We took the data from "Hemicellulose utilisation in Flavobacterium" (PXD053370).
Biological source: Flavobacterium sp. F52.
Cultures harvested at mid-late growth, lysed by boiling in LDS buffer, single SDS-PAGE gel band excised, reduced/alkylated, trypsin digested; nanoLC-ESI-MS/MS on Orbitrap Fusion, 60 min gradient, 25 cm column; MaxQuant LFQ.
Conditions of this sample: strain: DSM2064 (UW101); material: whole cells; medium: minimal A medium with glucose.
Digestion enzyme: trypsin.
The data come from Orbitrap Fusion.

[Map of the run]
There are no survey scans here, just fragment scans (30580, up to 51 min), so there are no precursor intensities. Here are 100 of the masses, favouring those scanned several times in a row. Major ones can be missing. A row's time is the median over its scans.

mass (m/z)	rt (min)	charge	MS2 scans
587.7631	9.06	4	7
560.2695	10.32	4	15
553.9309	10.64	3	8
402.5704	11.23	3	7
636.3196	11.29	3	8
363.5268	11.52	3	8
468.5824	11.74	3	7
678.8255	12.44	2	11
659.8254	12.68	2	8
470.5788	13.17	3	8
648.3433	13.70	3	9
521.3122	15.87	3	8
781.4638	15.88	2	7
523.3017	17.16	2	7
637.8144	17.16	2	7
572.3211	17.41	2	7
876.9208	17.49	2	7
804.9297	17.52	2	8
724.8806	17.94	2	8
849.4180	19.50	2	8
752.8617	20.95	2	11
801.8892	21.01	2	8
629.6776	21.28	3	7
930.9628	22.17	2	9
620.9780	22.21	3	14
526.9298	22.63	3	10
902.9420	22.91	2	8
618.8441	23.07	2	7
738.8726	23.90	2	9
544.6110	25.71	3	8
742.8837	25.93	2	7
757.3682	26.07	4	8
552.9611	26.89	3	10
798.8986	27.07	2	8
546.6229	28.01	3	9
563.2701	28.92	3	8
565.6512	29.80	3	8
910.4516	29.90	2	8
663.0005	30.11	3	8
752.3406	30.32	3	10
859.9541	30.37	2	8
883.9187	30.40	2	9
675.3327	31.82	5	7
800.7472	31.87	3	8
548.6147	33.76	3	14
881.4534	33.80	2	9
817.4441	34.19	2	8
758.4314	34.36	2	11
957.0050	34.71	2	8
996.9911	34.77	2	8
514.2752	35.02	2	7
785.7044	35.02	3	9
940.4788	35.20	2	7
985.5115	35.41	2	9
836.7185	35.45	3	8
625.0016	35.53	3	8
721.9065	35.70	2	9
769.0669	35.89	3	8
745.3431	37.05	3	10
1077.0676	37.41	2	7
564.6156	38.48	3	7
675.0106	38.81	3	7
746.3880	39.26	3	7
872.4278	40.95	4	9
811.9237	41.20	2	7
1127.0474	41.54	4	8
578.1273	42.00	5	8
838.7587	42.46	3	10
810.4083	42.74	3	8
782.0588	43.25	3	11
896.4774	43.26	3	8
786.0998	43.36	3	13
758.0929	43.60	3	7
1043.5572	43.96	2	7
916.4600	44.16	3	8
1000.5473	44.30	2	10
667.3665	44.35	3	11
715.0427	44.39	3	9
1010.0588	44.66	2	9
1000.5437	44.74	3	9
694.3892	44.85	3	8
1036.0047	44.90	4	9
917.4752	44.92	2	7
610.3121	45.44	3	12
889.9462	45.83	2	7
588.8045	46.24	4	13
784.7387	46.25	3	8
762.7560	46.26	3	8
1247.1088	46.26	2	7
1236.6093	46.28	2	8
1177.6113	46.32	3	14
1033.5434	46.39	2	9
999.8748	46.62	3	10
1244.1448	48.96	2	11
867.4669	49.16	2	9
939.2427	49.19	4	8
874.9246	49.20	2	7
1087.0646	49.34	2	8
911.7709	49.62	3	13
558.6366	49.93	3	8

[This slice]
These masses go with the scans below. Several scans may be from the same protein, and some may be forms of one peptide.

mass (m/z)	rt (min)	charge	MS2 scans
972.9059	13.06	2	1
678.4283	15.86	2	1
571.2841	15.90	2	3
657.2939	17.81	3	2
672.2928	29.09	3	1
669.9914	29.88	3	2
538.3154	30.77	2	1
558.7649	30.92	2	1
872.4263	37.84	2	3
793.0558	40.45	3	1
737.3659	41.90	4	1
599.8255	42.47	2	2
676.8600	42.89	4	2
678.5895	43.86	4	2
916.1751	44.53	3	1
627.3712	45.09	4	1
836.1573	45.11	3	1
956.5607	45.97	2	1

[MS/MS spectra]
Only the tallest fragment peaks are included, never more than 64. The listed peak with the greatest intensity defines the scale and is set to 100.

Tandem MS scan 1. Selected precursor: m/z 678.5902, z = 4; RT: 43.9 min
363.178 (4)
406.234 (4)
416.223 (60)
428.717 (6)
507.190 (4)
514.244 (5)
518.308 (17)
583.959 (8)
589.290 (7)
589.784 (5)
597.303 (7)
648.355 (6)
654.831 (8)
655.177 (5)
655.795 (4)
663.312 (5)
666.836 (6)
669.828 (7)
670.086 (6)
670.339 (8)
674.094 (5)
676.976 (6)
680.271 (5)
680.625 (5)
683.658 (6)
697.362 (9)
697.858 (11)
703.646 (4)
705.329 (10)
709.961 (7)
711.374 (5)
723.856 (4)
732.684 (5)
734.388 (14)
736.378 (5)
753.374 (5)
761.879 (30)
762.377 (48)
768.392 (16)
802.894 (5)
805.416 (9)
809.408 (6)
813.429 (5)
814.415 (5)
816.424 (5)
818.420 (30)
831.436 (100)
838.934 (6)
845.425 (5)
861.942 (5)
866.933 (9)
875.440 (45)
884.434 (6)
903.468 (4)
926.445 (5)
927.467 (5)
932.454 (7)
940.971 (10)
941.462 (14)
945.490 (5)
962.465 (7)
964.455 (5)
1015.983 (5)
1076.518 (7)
Fragment ions: {"int(PHQ)": 363.178, "y7(2+)": 416.223, "y4": 518.308, "b15(3+)": 583.959, "p-H2O(4+)": 674.094, "b12(2+)": 697.362, "b12(2+) iso1": 697.858, "y6": 734.388, "b13-NH3(2+)": 753.374, "b13(2+)": 761.879, "b13(2+) iso1": 762.377, "b14-H2O(2+)": 809.408, "y7-H2O": 813.429, "y7-NH3": 814.415, "b14(2+)": 818.420, "y7": 831.436, "b15-NH3(2+)": 866.933, "b15(2+)": 875.440, "b16-NH3(2+)": 932.454, "b16(2+)": 940.971, "y8": 962.465, "b8-NH3": 964.455, "y9": 1076.518}
Rank 1: VDPHQFEKDILAEINMPSEIVMR
How sure: 90%

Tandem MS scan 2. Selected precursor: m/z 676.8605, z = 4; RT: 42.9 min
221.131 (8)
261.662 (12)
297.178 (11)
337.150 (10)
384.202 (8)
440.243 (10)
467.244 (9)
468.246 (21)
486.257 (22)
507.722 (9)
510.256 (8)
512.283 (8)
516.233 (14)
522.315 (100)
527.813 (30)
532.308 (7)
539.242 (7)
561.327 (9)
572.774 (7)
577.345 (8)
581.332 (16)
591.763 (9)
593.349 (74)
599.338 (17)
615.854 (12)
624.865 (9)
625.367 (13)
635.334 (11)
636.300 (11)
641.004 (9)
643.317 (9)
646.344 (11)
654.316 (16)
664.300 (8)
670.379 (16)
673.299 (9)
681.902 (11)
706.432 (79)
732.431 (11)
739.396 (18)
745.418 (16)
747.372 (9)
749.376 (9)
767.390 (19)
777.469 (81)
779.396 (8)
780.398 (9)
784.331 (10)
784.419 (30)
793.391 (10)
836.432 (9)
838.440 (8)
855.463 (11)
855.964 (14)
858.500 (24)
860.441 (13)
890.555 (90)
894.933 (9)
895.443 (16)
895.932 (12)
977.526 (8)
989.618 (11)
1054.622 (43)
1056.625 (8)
Fragment ions: {"y4(2+)": 261.662, "y5(2+)": 297.178, "b7-NH3(2+)": 384.202, "b4-H2O": 468.246, "b4": 486.257, "y4": 522.315, "b5-H2O": 581.332, "y5": 593.349, "b5": 599.338, "y11(2+)": 624.865, "y11(2+) iso1": 625.367, "y17(3+)": 641.004, "b6": 670.379, "int(PNC[Carbamidomethyl]STI)": 673.299, "y6": 706.432, "b7-NH3": 767.390, "y7": 777.469, "b7": 784.419, "y15(2+)": 855.463, "y15(2+) iso1": 855.964, "y8": 890.555, "y9": 989.618}
Rank 1: EDKIIANPNC[Carbamidomethyl]STIQMVLALAPLHR
How sure: 99%

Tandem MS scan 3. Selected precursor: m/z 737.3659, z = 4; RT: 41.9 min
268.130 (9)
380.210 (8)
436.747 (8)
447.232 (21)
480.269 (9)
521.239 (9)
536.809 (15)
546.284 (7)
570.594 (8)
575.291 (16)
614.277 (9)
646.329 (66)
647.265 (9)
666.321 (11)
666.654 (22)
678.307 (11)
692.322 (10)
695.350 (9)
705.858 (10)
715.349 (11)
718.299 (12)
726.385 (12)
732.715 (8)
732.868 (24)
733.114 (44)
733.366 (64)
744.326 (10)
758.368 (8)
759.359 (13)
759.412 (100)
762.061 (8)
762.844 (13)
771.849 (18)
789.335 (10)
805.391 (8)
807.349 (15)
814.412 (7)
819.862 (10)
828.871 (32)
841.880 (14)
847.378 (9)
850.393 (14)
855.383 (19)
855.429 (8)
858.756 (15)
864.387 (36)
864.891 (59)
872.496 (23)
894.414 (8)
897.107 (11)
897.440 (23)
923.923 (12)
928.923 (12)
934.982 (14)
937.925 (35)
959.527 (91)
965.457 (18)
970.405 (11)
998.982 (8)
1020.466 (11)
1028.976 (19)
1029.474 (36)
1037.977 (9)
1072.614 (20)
Fragment ions: {"y6(2+)": 380.210, "y7(2+)": 436.747, "y3": 447.232, "y8(2+)": 480.269, "y9(2+)": 536.809, "y4": 575.291, "b10(2+)": 614.277, "y5": 646.329, "b5-H2O": 647.265, "b18(3+)": 692.322, "b6-H2O": 718.299, "p-H2O(4+)": 732.868, "p-NH3(4+)": 733.114, "p-NH3(4+) iso1": 733.366, "y6": 759.412, "b13-H2O(2+)": 762.844, "b13(2+)": 771.849, "b7-H2O": 789.335, "b7": 807.349, "b14-H2O(2+)": 819.862, "b14(2+)": 828.871, "b15-H2O(2+)": 855.383, "y22(3+)": 858.756, "b15(2+)": 864.387, "b15(2+) iso1": 864.891, "y7": 872.496, "y23(3+)": 897.107, "y23(3+) iso1": 897.440, "b16-H2O(2+)": 928.923, "b16(2+)": 937.925, "y8": 959.527, "b8": 970.405, "b18-H2O(2+)": 1028.976, "b18-NH3(2+)": 1029.474, "b18(2+)": 1037.977, "y9": 1072.614}
Rank 1: EKDYEAAYKESLDNAFISIIAQHYK
How sure: 99%

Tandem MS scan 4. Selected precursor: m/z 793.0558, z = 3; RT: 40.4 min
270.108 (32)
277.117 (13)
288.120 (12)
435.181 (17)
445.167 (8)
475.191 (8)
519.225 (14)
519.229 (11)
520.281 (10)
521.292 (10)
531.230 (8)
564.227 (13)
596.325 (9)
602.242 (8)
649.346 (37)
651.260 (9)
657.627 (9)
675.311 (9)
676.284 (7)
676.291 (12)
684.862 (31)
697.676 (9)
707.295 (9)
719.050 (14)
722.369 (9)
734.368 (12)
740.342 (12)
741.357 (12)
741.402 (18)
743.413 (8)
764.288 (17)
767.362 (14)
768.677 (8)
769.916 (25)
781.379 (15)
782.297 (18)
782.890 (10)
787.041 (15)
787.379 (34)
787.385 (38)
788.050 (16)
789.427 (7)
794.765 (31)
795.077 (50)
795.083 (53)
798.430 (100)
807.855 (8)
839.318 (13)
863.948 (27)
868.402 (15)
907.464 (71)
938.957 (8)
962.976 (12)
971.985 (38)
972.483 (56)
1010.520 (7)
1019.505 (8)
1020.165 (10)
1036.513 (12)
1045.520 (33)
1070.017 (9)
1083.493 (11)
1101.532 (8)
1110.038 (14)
Fragment ions: {"b3-H2O": 270.108, "int(EF)": 277.117, "b3": 288.120, "b4": 435.181, "y4": 520.281, "b5": 564.227, "y11(2+)": 649.346, "b6": 651.260, "y12(2+)": 684.862, "y13(2+)": 741.402, "b7-H2O": 764.288, "y14(2+)": 769.916, "b7": 782.297, "p-H2O(3+)": 787.041, "p-NH3(3+)": 787.379, "y15-H2O(2+)": 789.427, "y15(2+)": 798.430, "b8": 839.318, "y16(2+)": 863.948, "y17(2+)": 907.464, "y18-H2O(2+)": 962.976, "y18(2+)": 971.985, "y18(2+) iso1": 972.483, "y19-H2O(2+)": 1036.513, "y19(2+)": 1045.520, "y20-NH3(2+)": 1101.532, "y20(2+)": 1110.038}
Rank 1: GTEFESMGGLAPDHTTILPFTR
How sure: 99%

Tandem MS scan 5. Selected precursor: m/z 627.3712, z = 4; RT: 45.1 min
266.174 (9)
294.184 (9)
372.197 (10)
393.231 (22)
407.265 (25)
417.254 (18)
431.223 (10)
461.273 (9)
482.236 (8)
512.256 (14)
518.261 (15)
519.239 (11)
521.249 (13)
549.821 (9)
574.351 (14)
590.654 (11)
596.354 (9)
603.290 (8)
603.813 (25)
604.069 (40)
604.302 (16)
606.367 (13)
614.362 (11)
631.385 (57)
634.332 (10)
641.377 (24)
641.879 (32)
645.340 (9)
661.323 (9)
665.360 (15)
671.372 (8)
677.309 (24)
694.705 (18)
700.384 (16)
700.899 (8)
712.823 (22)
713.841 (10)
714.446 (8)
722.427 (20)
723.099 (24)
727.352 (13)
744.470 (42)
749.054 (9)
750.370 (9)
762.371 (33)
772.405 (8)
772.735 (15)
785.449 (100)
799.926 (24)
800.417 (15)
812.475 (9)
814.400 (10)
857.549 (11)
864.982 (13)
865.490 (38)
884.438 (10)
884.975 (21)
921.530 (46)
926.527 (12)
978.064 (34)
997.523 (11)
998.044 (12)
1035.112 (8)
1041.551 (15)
Fragment ions: {"y7(2+)": 393.231, "y4": 461.273, "y5": 574.351, "y6-NH3": 671.372, "y19(3+)": 722.427, "y7": 785.449, "y15(2+)": 864.982, "y16(2+)": 921.530, "y17(2+)": 978.064}
Rank 1: VLEPLIIFIRDEIAVPNIGEKK
How sure: 90%

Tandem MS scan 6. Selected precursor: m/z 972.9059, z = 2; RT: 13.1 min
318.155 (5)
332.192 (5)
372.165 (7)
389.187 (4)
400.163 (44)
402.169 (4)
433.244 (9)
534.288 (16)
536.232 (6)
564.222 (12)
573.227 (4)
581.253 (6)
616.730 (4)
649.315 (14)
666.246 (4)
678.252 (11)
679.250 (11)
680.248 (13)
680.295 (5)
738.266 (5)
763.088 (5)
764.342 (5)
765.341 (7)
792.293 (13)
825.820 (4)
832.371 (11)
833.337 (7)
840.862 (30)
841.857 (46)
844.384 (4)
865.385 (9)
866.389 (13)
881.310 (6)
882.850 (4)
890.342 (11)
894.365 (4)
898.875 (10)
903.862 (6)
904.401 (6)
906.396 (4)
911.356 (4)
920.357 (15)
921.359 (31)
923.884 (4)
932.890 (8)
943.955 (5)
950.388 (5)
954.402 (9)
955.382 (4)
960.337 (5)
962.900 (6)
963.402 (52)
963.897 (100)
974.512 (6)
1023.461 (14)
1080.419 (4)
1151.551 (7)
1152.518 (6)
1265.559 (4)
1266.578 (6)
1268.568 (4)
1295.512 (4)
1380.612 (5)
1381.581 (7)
Fragment ions: nothing assigned
Rank 1: unknown
Some peaks fit a peptide that may have been co-isolated: FDHYDNQGTTDDTTGQK/2 at m/z 971.90, with y3 332.192, b3 400.163, y4 433.244, y5 534.288, y6 649.315, b5 678.252, y7 764.342, b6 792.293, y8 865.385, b7 920.357, y10 1023.461, y12 1265.559

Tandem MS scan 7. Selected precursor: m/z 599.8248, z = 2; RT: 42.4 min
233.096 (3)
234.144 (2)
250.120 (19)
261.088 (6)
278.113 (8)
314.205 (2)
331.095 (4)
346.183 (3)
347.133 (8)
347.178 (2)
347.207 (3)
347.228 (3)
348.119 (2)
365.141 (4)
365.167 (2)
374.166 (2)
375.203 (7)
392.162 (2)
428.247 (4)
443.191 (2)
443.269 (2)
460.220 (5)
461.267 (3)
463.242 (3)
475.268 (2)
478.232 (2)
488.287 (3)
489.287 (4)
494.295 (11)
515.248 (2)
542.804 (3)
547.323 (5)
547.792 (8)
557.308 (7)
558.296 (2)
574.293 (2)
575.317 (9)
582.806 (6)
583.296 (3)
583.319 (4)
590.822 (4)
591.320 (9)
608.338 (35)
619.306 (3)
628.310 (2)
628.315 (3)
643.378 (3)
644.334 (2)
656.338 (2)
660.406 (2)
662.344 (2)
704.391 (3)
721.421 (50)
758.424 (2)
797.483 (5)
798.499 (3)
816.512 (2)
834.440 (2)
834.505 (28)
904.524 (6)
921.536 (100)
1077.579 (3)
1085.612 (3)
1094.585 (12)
Fragment ions: {"y2": 234.144, "a2": 250.120, "b2-NH3": 261.088, "b2": 278.113, "int(SLL)": 314.205, "b3-H2O": 347.133, "y3": 347.228, "b3-NH3": 348.119, "b3": 365.141, "int(LNF)": 375.203, "int(SLLN)": 428.247, "b4-H2O": 460.220, "y8(2+)": 461.267, "b4": 478.232, "int(LLNF)": 488.287, "y4": 494.295, "y9(2+)": 542.804, "p-H2O(2+)": 590.822, "y5": 608.338, "y6-NH3": 704.391, "y6": 721.421, "y7": 834.505, "y8": 921.536}
Rank 1: NYSLLNFLSK
How sure: 99%

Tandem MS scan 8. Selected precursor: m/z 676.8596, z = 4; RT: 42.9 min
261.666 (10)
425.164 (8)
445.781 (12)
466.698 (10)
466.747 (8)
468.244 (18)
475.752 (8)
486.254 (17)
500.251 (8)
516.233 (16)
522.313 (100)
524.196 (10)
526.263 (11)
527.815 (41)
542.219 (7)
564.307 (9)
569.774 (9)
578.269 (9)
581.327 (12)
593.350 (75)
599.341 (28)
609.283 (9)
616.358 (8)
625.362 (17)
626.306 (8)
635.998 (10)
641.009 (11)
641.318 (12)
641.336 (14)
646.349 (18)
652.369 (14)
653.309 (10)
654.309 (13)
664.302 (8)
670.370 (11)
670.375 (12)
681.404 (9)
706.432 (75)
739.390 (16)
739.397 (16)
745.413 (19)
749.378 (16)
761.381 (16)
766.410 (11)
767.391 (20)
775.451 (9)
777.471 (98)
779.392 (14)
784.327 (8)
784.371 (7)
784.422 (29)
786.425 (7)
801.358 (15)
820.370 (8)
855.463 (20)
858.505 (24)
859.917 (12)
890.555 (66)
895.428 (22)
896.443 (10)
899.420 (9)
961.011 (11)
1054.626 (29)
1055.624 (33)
The same precursor as scan 2 and at about the same time. Shared peaks include scan 2's b7, y4, y5, y6, y7, y8, y15(2+) and y17(3+).
Fragment ions: {"y8(2+)": 445.781, "b4-H2O": 468.244, "b4": 486.254, "y4": 522.313, "b10(2+)": 578.269, "b5-H2O": 581.327, "y5": 593.350, "b5": 599.341, "y11-NH3(2+)": 616.358, "y17(3+)": 641.009, "b6-H2O": 652.369, "b6": 670.375, "y12(2+)": 681.404, "y6": 706.432, "b7-H2O": 766.410, "b7-NH3": 767.391, "y14(2+)": 775.451, "y7": 777.471, "b14-NH3(2+)": 784.371, "b7": 784.422, "y15(2+)": 855.463, "y8": 890.555, "b16-NH3(2+)": 899.420, "y17(2+)": 961.011}
Rank 1: EDKIIANPNC[Carbamidomethyl]STIQMVLALAPLHR
How sure: 99%

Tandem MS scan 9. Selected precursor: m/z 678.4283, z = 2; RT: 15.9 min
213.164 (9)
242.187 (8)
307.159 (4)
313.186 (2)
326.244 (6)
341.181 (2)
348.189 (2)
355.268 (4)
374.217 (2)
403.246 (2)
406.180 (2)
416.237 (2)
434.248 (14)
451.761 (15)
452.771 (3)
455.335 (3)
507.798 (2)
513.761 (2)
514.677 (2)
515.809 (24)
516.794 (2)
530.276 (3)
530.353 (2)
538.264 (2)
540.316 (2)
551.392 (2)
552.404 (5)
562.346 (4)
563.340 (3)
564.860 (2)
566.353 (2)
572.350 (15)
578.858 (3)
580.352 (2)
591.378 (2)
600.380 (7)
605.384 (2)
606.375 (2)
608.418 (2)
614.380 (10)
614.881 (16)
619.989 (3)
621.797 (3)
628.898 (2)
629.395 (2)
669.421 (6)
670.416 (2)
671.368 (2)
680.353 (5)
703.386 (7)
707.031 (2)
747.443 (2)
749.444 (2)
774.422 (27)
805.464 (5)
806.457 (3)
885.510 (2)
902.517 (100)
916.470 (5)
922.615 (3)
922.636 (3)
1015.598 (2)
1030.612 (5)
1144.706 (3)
Fragment ions: {"b2": 242.187, "int(LVI)": 326.244, "y8(2+)": 451.761, "b11(2+)": 605.384, "y11(2+)": 614.380, "p-H2O(2+)": 669.421, "y8": 902.517, "y9": 1015.598}
Rank 1: KLVIQGRGLPFK
How sure: 80%

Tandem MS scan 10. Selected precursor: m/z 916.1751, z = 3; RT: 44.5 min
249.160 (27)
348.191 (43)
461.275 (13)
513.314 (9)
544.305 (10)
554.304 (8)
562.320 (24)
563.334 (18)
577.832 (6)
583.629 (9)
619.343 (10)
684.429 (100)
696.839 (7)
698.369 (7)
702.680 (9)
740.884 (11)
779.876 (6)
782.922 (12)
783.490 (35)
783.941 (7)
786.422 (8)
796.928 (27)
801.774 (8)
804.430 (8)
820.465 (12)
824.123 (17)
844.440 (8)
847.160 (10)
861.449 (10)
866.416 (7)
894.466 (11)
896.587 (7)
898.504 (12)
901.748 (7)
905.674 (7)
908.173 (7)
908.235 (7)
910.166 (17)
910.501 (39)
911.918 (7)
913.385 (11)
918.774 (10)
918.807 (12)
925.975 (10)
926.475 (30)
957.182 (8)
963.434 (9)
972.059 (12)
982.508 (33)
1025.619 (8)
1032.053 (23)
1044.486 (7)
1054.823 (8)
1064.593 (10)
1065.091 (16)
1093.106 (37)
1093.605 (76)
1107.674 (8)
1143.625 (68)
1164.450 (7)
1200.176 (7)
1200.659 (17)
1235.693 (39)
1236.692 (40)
Fragment ions: {"a2": 249.160, "b3": 348.191, "b4": 461.275, "y9(2+)": 513.314, "b5-H2O": 544.305, "b10(2+)": 554.304, "b5": 562.320, "y10(2+)": 577.832, "b6": 619.343, "y6": 684.429, "y7": 783.490, "b8-H2O": 786.422, "b15(2+)": 796.928, "b8": 804.430, "y15(2+)": 820.465, "y23(3+)": 824.123, "b16(2+)": 861.449, "y8": 896.587, "y16(2+)": 898.504, "p-H2O(3+)": 910.166, "p-NH3(3+)": 910.501, "b17(2+)": 925.975, "y17(2+)": 972.059, "b18(2+)": 982.508, "y9": 1025.619, "b19(2+)": 1032.053, "y19(2+)": 1064.593, "y19(2+) iso1": 1065.091, "y20(2+)": 1093.106, "y20(2+) iso1": 1093.605, "y21(2+)": 1143.625, "y22(2+)": 1200.176, "y23(2+)": 1235.693}
Rank 1: YIALTGGQFRPAFGIEELVPVDIIK
How sure: 99%

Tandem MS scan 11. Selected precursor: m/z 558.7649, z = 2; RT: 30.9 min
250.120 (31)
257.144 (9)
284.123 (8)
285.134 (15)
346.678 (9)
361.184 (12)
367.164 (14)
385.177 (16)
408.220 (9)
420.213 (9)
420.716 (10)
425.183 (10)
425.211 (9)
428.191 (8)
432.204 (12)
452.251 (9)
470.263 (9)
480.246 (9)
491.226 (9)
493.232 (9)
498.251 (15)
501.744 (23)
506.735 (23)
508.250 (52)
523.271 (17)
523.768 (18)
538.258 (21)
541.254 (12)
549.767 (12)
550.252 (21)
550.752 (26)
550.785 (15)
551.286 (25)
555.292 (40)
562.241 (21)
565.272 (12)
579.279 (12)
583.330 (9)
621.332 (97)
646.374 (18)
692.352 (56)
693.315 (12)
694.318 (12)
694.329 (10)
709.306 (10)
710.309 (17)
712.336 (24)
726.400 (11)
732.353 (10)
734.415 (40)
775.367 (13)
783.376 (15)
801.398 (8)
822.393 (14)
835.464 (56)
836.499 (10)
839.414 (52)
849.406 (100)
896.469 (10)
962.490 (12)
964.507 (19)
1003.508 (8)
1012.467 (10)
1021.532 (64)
Fragment ions: {"a2": 250.120, "y5(2+)": 346.678, "y3": 408.220, "y6(2+)": 420.213, "b3": 425.183, "int(FHF)": 432.204, "y7-NH3(2+)": 493.232, "y7(2+)": 501.744, "y4-NH3": 538.258, "p-H2O(2+)": 549.767, "p-NH3(2+)": 550.252, "p-NH3(2+) iso1": 550.752, "y4": 555.292, "b4": 562.241, "y5": 692.352, "b5": 709.306, "y6-NH3": 822.393, "y6": 839.414}
Rank 1: NYFHFFNK
How sure: 99%

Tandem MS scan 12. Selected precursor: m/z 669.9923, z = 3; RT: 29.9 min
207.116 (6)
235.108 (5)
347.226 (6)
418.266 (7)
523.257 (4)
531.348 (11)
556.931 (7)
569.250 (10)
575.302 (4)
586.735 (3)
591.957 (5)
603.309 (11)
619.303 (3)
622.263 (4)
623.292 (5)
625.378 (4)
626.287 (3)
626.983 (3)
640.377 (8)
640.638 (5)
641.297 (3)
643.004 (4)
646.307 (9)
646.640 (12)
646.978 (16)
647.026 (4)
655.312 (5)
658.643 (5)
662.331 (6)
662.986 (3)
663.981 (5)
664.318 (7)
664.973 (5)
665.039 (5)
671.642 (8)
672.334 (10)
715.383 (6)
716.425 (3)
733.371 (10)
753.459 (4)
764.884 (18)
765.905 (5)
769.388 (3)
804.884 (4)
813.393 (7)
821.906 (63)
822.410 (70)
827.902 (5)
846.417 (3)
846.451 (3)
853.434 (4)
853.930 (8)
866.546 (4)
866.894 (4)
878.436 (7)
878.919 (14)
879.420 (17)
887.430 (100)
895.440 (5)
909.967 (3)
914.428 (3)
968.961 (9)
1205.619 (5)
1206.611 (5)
Fragment ions: {"a2": 207.116, "b2": 235.108, "y3": 347.226, "y4": 418.266, "y5": 531.348, "y16(3+)": 591.957, "y11(2+)": 603.309, "y17(3+)": 646.307, "y17(3+) iso1": 646.640, "y17(3+) iso2": 646.978, "p-H2O(3+)": 663.981, "p-NH3(3+)": 664.318, "y7": 716.425, "y14(2+)": 764.884, "y15-NH3(2+)": 813.393, "y15(2+)": 821.906, "y15(2+) iso1": 822.410, "y16-H2O(2+)": 878.436, "y16-NH3(2+)": 878.919, "y16-NH3(2+) iso1": 879.420, "y16(2+)": 887.430, "y17(2+)": 968.961, "y11": 1205.619}
Rank 1: AYMNSVHPDYNNAIASLK
How sure: 99%

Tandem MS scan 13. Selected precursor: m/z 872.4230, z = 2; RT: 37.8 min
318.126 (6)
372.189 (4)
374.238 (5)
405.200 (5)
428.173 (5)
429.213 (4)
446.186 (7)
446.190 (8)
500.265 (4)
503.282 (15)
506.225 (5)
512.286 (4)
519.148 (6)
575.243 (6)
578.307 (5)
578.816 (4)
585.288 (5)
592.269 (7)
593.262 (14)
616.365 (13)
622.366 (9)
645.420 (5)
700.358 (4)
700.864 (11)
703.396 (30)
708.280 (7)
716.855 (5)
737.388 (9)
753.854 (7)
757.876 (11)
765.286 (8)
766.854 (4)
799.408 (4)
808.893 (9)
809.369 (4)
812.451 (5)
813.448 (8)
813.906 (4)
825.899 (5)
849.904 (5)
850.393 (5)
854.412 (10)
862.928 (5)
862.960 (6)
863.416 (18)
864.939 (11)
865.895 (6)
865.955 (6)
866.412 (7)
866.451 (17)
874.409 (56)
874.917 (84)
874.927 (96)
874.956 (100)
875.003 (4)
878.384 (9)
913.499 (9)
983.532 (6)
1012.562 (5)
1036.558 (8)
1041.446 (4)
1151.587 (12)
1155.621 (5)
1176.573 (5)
Fragment ions: {"int(TTD)": 318.126, "y3": 374.238, "b5-H2O": 428.173, "b5": 446.190, "y4": 503.282, "b6-H2O": 575.243, "b6": 593.262, "y5": 616.365, "y6": 703.396, "b7": 708.280, "y13(2+)": 757.876, "a9": 850.393, "p-H2O(2+)": 863.416, "y7": 866.451, "b9": 878.384, "y9": 1036.558, "b10": 1041.446, "y10": 1151.587}
Rank 1: GATTDFDGLYSIEVQK
How sure: 99%

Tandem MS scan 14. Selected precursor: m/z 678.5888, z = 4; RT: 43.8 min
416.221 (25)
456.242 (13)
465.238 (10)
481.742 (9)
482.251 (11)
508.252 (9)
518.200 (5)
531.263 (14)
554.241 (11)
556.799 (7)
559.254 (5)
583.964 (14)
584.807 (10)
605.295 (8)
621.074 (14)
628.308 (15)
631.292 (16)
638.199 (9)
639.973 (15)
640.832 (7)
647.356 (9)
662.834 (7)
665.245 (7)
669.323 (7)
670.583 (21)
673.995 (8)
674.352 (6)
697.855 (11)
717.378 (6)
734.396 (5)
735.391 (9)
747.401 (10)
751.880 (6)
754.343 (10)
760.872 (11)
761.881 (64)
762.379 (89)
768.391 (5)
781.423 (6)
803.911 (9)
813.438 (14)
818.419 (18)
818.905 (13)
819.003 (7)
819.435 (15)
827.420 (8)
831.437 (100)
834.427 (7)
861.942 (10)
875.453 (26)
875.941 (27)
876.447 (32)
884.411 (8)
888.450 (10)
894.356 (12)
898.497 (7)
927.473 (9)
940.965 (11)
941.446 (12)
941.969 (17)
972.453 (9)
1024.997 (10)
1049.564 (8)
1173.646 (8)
Same precursor as scan 1 and at about the same time. The peaks in common include scan 1's b13(2+), b14(2+), b15(2+), b15(3+), b16(2+), y6, y7 and y7(2+).
Fragment ions: {"y7(2+)": 416.221, "b12(3+)": 465.238, "y8(2+)": 481.742, "b13(3+)": 508.252, "b5-H2O": 559.254, "b15(3+)": 583.964, "b10(2+)": 605.295, "y5": 647.356, "y6": 734.396, "y13(2+)": 751.880, "b13(2+)": 761.881, "b13(2+) iso1": 762.379, "y7-H2O": 813.438, "b14(2+)": 818.419, "y7": 831.437, "b15(2+)": 875.453, "b16(2+)": 940.965}
Rank 1: VDPHQFEKDILAEINMPSEIVMR
How sure: 90%

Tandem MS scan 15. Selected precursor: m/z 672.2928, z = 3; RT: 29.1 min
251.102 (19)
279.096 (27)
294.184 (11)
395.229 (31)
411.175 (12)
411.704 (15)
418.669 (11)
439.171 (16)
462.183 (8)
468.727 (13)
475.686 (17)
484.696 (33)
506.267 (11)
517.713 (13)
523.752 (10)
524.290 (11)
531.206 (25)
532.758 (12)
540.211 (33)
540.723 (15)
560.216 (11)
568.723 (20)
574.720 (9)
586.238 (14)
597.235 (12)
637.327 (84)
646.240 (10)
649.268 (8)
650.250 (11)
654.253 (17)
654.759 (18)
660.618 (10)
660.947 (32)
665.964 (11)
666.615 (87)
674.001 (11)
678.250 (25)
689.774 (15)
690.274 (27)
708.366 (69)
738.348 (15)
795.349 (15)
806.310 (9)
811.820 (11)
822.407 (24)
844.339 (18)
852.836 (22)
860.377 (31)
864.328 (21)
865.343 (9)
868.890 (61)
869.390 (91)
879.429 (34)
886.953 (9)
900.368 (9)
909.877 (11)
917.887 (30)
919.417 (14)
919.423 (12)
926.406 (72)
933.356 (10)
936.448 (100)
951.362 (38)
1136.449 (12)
Fragment ions: {"a2": 251.102, "b2": 279.096, "y2": 294.184, "y3": 395.229, "int(HWS)": 411.175, "y7(2+)": 411.704, "int(DHW)": 439.171, "y9(2+)": 468.727, "y4-NH3": 506.267, "y10-H2O(2+)": 523.752, "b8-H2O(2+)": 531.206, "y10(2+)": 532.758, "b8(2+)": 540.211, "b9-NH3(2+)": 560.216, "b9(2+)": 568.723, "int(FDHW)": 586.238, "b10(2+)": 597.235, "y5": 637.327, "a5": 650.250, "b11(2+)": 654.253, "b11(2+) iso1": 654.759, "p-NH3(3+)": 666.615, "b5": 678.250, "b12(2+)": 689.774, "y6": 708.366, "y14(2+)": 795.349, "y7": 822.407, "b15-NH3(2+)": 852.836, "y15-NH3(2+)": 860.377, "b6": 864.328, "y15(2+)": 868.890, "y15(2+) iso1": 869.390, "y8": 879.429, "y16-NH3(2+)": 917.887, "y9-NH3": 919.423, "y16(2+)": 926.406, "b7-H2O": 933.356, "y9": 936.448, "b7": 951.362, "b9": 1136.449}
Rank 1: YDFDHWSQGGNANQTFK
How sure: 99%

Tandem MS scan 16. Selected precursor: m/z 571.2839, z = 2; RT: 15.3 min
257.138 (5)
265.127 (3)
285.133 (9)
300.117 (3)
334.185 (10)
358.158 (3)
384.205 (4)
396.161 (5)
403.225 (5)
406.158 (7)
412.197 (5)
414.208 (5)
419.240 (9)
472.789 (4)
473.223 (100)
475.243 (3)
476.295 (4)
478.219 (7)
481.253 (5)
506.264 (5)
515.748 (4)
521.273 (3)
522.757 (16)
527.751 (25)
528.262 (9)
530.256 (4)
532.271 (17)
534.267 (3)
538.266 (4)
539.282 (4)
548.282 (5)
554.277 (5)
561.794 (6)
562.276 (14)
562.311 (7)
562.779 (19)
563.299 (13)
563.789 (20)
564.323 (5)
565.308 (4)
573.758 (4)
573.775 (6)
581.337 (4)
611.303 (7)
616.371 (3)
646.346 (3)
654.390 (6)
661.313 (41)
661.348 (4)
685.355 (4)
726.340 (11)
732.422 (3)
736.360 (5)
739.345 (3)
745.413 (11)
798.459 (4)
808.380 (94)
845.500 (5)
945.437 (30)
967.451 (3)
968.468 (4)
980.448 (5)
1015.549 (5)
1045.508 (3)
Fragment ions: {"int(HF-CO)": 257.138, "int(HF)": 285.133, "b3": 334.185, "int(EID)": 358.158, "y3": 403.225, "int(FEE)": 406.158, "y7(2+)": 473.223, "b4": 481.253, "y8(2+)": 522.757, "y4": 532.271, "p-H2O(2+)": 562.276, "p-H2O(2+) iso1": 562.779, "y5": 661.313, "y6": 808.380, "y7": 945.437, "b8": 967.451}
Rank 1: PVHFEEIDR
How sure: 90%

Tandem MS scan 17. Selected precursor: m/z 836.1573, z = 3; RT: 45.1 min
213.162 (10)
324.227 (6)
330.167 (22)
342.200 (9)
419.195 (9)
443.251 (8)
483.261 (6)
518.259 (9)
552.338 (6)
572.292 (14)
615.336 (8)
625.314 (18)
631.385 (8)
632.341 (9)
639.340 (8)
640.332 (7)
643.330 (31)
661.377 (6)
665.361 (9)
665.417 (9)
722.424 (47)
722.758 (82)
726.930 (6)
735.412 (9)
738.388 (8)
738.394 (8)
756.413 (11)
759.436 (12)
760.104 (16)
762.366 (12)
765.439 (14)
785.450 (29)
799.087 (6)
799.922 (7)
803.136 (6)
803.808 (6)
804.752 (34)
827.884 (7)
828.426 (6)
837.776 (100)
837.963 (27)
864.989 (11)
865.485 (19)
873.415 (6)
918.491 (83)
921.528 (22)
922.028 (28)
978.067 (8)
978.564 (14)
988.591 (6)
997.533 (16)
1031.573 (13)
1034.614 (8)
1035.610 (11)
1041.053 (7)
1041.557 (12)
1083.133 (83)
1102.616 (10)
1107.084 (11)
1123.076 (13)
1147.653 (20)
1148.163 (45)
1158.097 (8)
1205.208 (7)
The same neutral mass as scan 5, at another charge and at about the same time. Shared peaks include that scan's y7, y15(2+), y16(2+), y17(2+) and y19(3+).
Fragment ions: {"b2": 213.162, "b3": 342.200, "b5": 552.338, "b6": 665.417, "y19(3+)": 722.424, "y19(3+) iso1": 722.758, "y20(3+)": 765.439, "y7": 785.450, "y21(3+)": 803.136, "y15(2+)": 864.989, "y15(2+) iso1": 865.485, "y16(2+)": 921.528, "y16(2+) iso1": 922.028, "y17(2+)": 978.067, "y17(2+) iso1": 978.564, "y18(2+)": 1034.614, "y19(2+)": 1083.133, "y20(2+)": 1147.653, "y20(2+) iso1": 1148.163}
Rank 1: VLEPLIIFIRDEIAVPNIGEKK
How sure: 90%

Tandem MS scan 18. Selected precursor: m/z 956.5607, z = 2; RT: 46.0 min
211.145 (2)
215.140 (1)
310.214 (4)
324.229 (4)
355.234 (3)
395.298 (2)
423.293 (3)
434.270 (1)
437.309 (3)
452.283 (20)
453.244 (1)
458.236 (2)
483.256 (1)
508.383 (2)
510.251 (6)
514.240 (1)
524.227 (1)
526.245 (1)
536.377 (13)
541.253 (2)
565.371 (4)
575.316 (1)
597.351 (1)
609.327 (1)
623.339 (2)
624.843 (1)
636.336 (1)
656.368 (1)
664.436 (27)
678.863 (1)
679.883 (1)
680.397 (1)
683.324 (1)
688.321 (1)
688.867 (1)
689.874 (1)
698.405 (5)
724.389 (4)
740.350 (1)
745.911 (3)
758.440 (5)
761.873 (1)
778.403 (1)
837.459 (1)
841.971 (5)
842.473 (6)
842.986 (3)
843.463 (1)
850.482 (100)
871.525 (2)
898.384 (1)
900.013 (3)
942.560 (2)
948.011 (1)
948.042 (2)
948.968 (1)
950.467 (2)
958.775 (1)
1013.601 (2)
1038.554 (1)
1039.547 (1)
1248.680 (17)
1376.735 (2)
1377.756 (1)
Fragment ions: {"int(PI)": 211.145, "int(LT)": 215.140, "b3": 310.214, "int(PIL)": 324.229, "int(ILQ)": 355.234, "a4": 395.298, "b4": 423.293, "int(PILQ)": 452.283, "a5": 508.383, "y4": 510.251, "b5": 536.377, "y5": 623.339, "y11(2+)": 624.843, "b6": 664.436, "y12(2+)": 688.867, "y6": 724.389, "y7": 837.459, "y15-NH3(2+)": 841.971, "y15-NH3(2+) iso1": 842.473, "y15(2+)": 850.482, "y16(2+)": 900.013, "p-NH3(2+)": 948.042, "y9": 1038.554, "y11": 1248.680, "y12": 1376.735}
Rank 1: IVPILQPLSNLTIDFTK
How sure: 99%

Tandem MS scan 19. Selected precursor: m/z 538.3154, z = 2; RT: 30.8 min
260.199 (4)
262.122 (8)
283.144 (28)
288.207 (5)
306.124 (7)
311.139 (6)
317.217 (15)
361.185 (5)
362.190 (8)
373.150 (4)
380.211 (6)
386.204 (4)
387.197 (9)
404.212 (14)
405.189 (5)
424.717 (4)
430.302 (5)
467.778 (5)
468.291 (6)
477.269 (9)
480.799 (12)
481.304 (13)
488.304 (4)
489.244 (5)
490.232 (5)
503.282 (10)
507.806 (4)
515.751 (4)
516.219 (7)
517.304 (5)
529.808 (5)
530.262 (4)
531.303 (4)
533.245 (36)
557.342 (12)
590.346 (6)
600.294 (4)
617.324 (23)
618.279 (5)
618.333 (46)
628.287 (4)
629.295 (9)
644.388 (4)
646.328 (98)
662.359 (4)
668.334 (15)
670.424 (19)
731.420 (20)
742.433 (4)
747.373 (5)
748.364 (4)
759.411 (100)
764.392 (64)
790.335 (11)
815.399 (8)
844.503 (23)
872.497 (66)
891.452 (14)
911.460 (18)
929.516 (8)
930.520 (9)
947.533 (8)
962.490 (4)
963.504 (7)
Fragment ions: {"y3": 317.217, "b6(2+)": 380.211, "y4": 430.302, "y8(2+)": 480.799, "y8(2+) iso1": 481.304, "b4-NH3": 516.219, "p-NH3(2+)": 529.808, "int(RFNI)": 531.303, "b4": 533.245, "a5": 618.333, "b5-NH3": 629.295, "b5": 646.328, "a6": 731.420, "b6": 759.411, "a7": 844.503, "b7": 872.497, "b8": 929.516, "b8 iso1": 930.520}
Rank 1: DRFNILLGK
How sure: 99%
Probably co-isolated: IADWLSATAK/2 at m/z 538.29, with y5 477.269, y6 590.346, y8 891.452, y9 962.490

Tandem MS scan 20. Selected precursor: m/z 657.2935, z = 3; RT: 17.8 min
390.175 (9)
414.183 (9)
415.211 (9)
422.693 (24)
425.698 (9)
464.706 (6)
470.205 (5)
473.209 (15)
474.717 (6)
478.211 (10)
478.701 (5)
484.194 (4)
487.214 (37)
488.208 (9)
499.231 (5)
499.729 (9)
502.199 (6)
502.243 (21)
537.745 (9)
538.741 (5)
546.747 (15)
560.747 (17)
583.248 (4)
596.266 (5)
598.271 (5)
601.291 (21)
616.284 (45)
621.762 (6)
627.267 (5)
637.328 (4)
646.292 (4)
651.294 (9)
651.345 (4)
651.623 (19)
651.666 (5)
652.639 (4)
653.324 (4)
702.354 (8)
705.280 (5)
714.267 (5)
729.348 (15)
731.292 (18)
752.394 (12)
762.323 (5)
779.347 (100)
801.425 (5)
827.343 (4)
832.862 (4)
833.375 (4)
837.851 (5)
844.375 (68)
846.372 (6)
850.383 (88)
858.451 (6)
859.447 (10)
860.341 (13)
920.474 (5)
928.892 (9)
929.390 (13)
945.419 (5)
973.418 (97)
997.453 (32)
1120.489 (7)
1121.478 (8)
Fragment ions: {"y6(2+)": 390.175, "b7-NH3(2+)": 414.183, "y3": 415.211, "b7(2+)": 422.693, "y7(2+)": 425.698, "b8-H2O(2+)": 478.211, "b8-NH3(2+)": 478.701, "b8(2+)": 487.214, "int(SRED)": 488.208, "y8(2+)": 499.231, "int(YNSH)": 502.199, "y4": 502.243, "b9(2+)": 560.747, "b10(2+)": 596.266, "y5-H2O": 598.271, "b5": 601.291, "y5": 616.284, "p-H2O(3+)": 651.294, "p-NH3(3+)": 651.623, "b6": 729.348, "y6-NH3": 762.323, "y6": 779.347, "b7-NH3": 827.343, "b14-H2O(2+)": 837.851, "b7": 844.375, "y7": 850.383, "y15(2+)": 928.892, "y15(2+) iso1": 929.390, "a8": 945.419, "b8": 973.418, "y8": 997.453, "b9": 1120.489}
Rank 1: ISREDQDEFAYNSHMK
How sure: 99%

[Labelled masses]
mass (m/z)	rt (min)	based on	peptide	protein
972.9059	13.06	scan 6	unknown	-
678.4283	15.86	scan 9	KLVIQGRGLPFK (uncertain)	-
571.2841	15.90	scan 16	PVHFEEIDR	-
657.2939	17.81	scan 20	ISREDQDEFAYNSHMK	acetyl-CoA C-acyltransferase (A0ABY0LTS1)
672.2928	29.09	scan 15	YDFDHWSQGGNANQTFK	-
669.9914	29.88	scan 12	AYMNSVHPDYNNAIASLK	-
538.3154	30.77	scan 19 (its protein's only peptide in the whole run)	DRFNILLGK	Cell wall polymerase (A0AA94JQ07) (rests on one peptide)
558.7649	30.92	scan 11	NYFHFFNK	-
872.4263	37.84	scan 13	GATTDFDGLYSIEVQK	-
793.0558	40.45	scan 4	GTEFESMGGLAPDHTTILPFTR	-
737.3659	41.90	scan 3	EKDYEAAYKESLDNAFISIIAQHYK	-
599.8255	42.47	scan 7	NYSLLNFLSK	Vitamin K epoxide reductase family protein (A0ABY0L8G7)
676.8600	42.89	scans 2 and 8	EDKIIANPNC[Carbamidomethyl]STIQMVLALAPLHR	-
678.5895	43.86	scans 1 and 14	VDPHQFEKDILAEINMPSEIVMR	-
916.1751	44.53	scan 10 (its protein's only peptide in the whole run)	YIALTGGQFRPAFGIEELVPVDIIK	Phosphate-selective porin O and P (A0AAC9GJU8) (rests on one peptide)
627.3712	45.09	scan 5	VLEPLIIFIRDEIAVPNIGEKK	-
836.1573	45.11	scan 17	VLEPLIIFIRDEIAVPNIGEKK	-
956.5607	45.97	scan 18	IVPILQPLSNLTIDFTK	-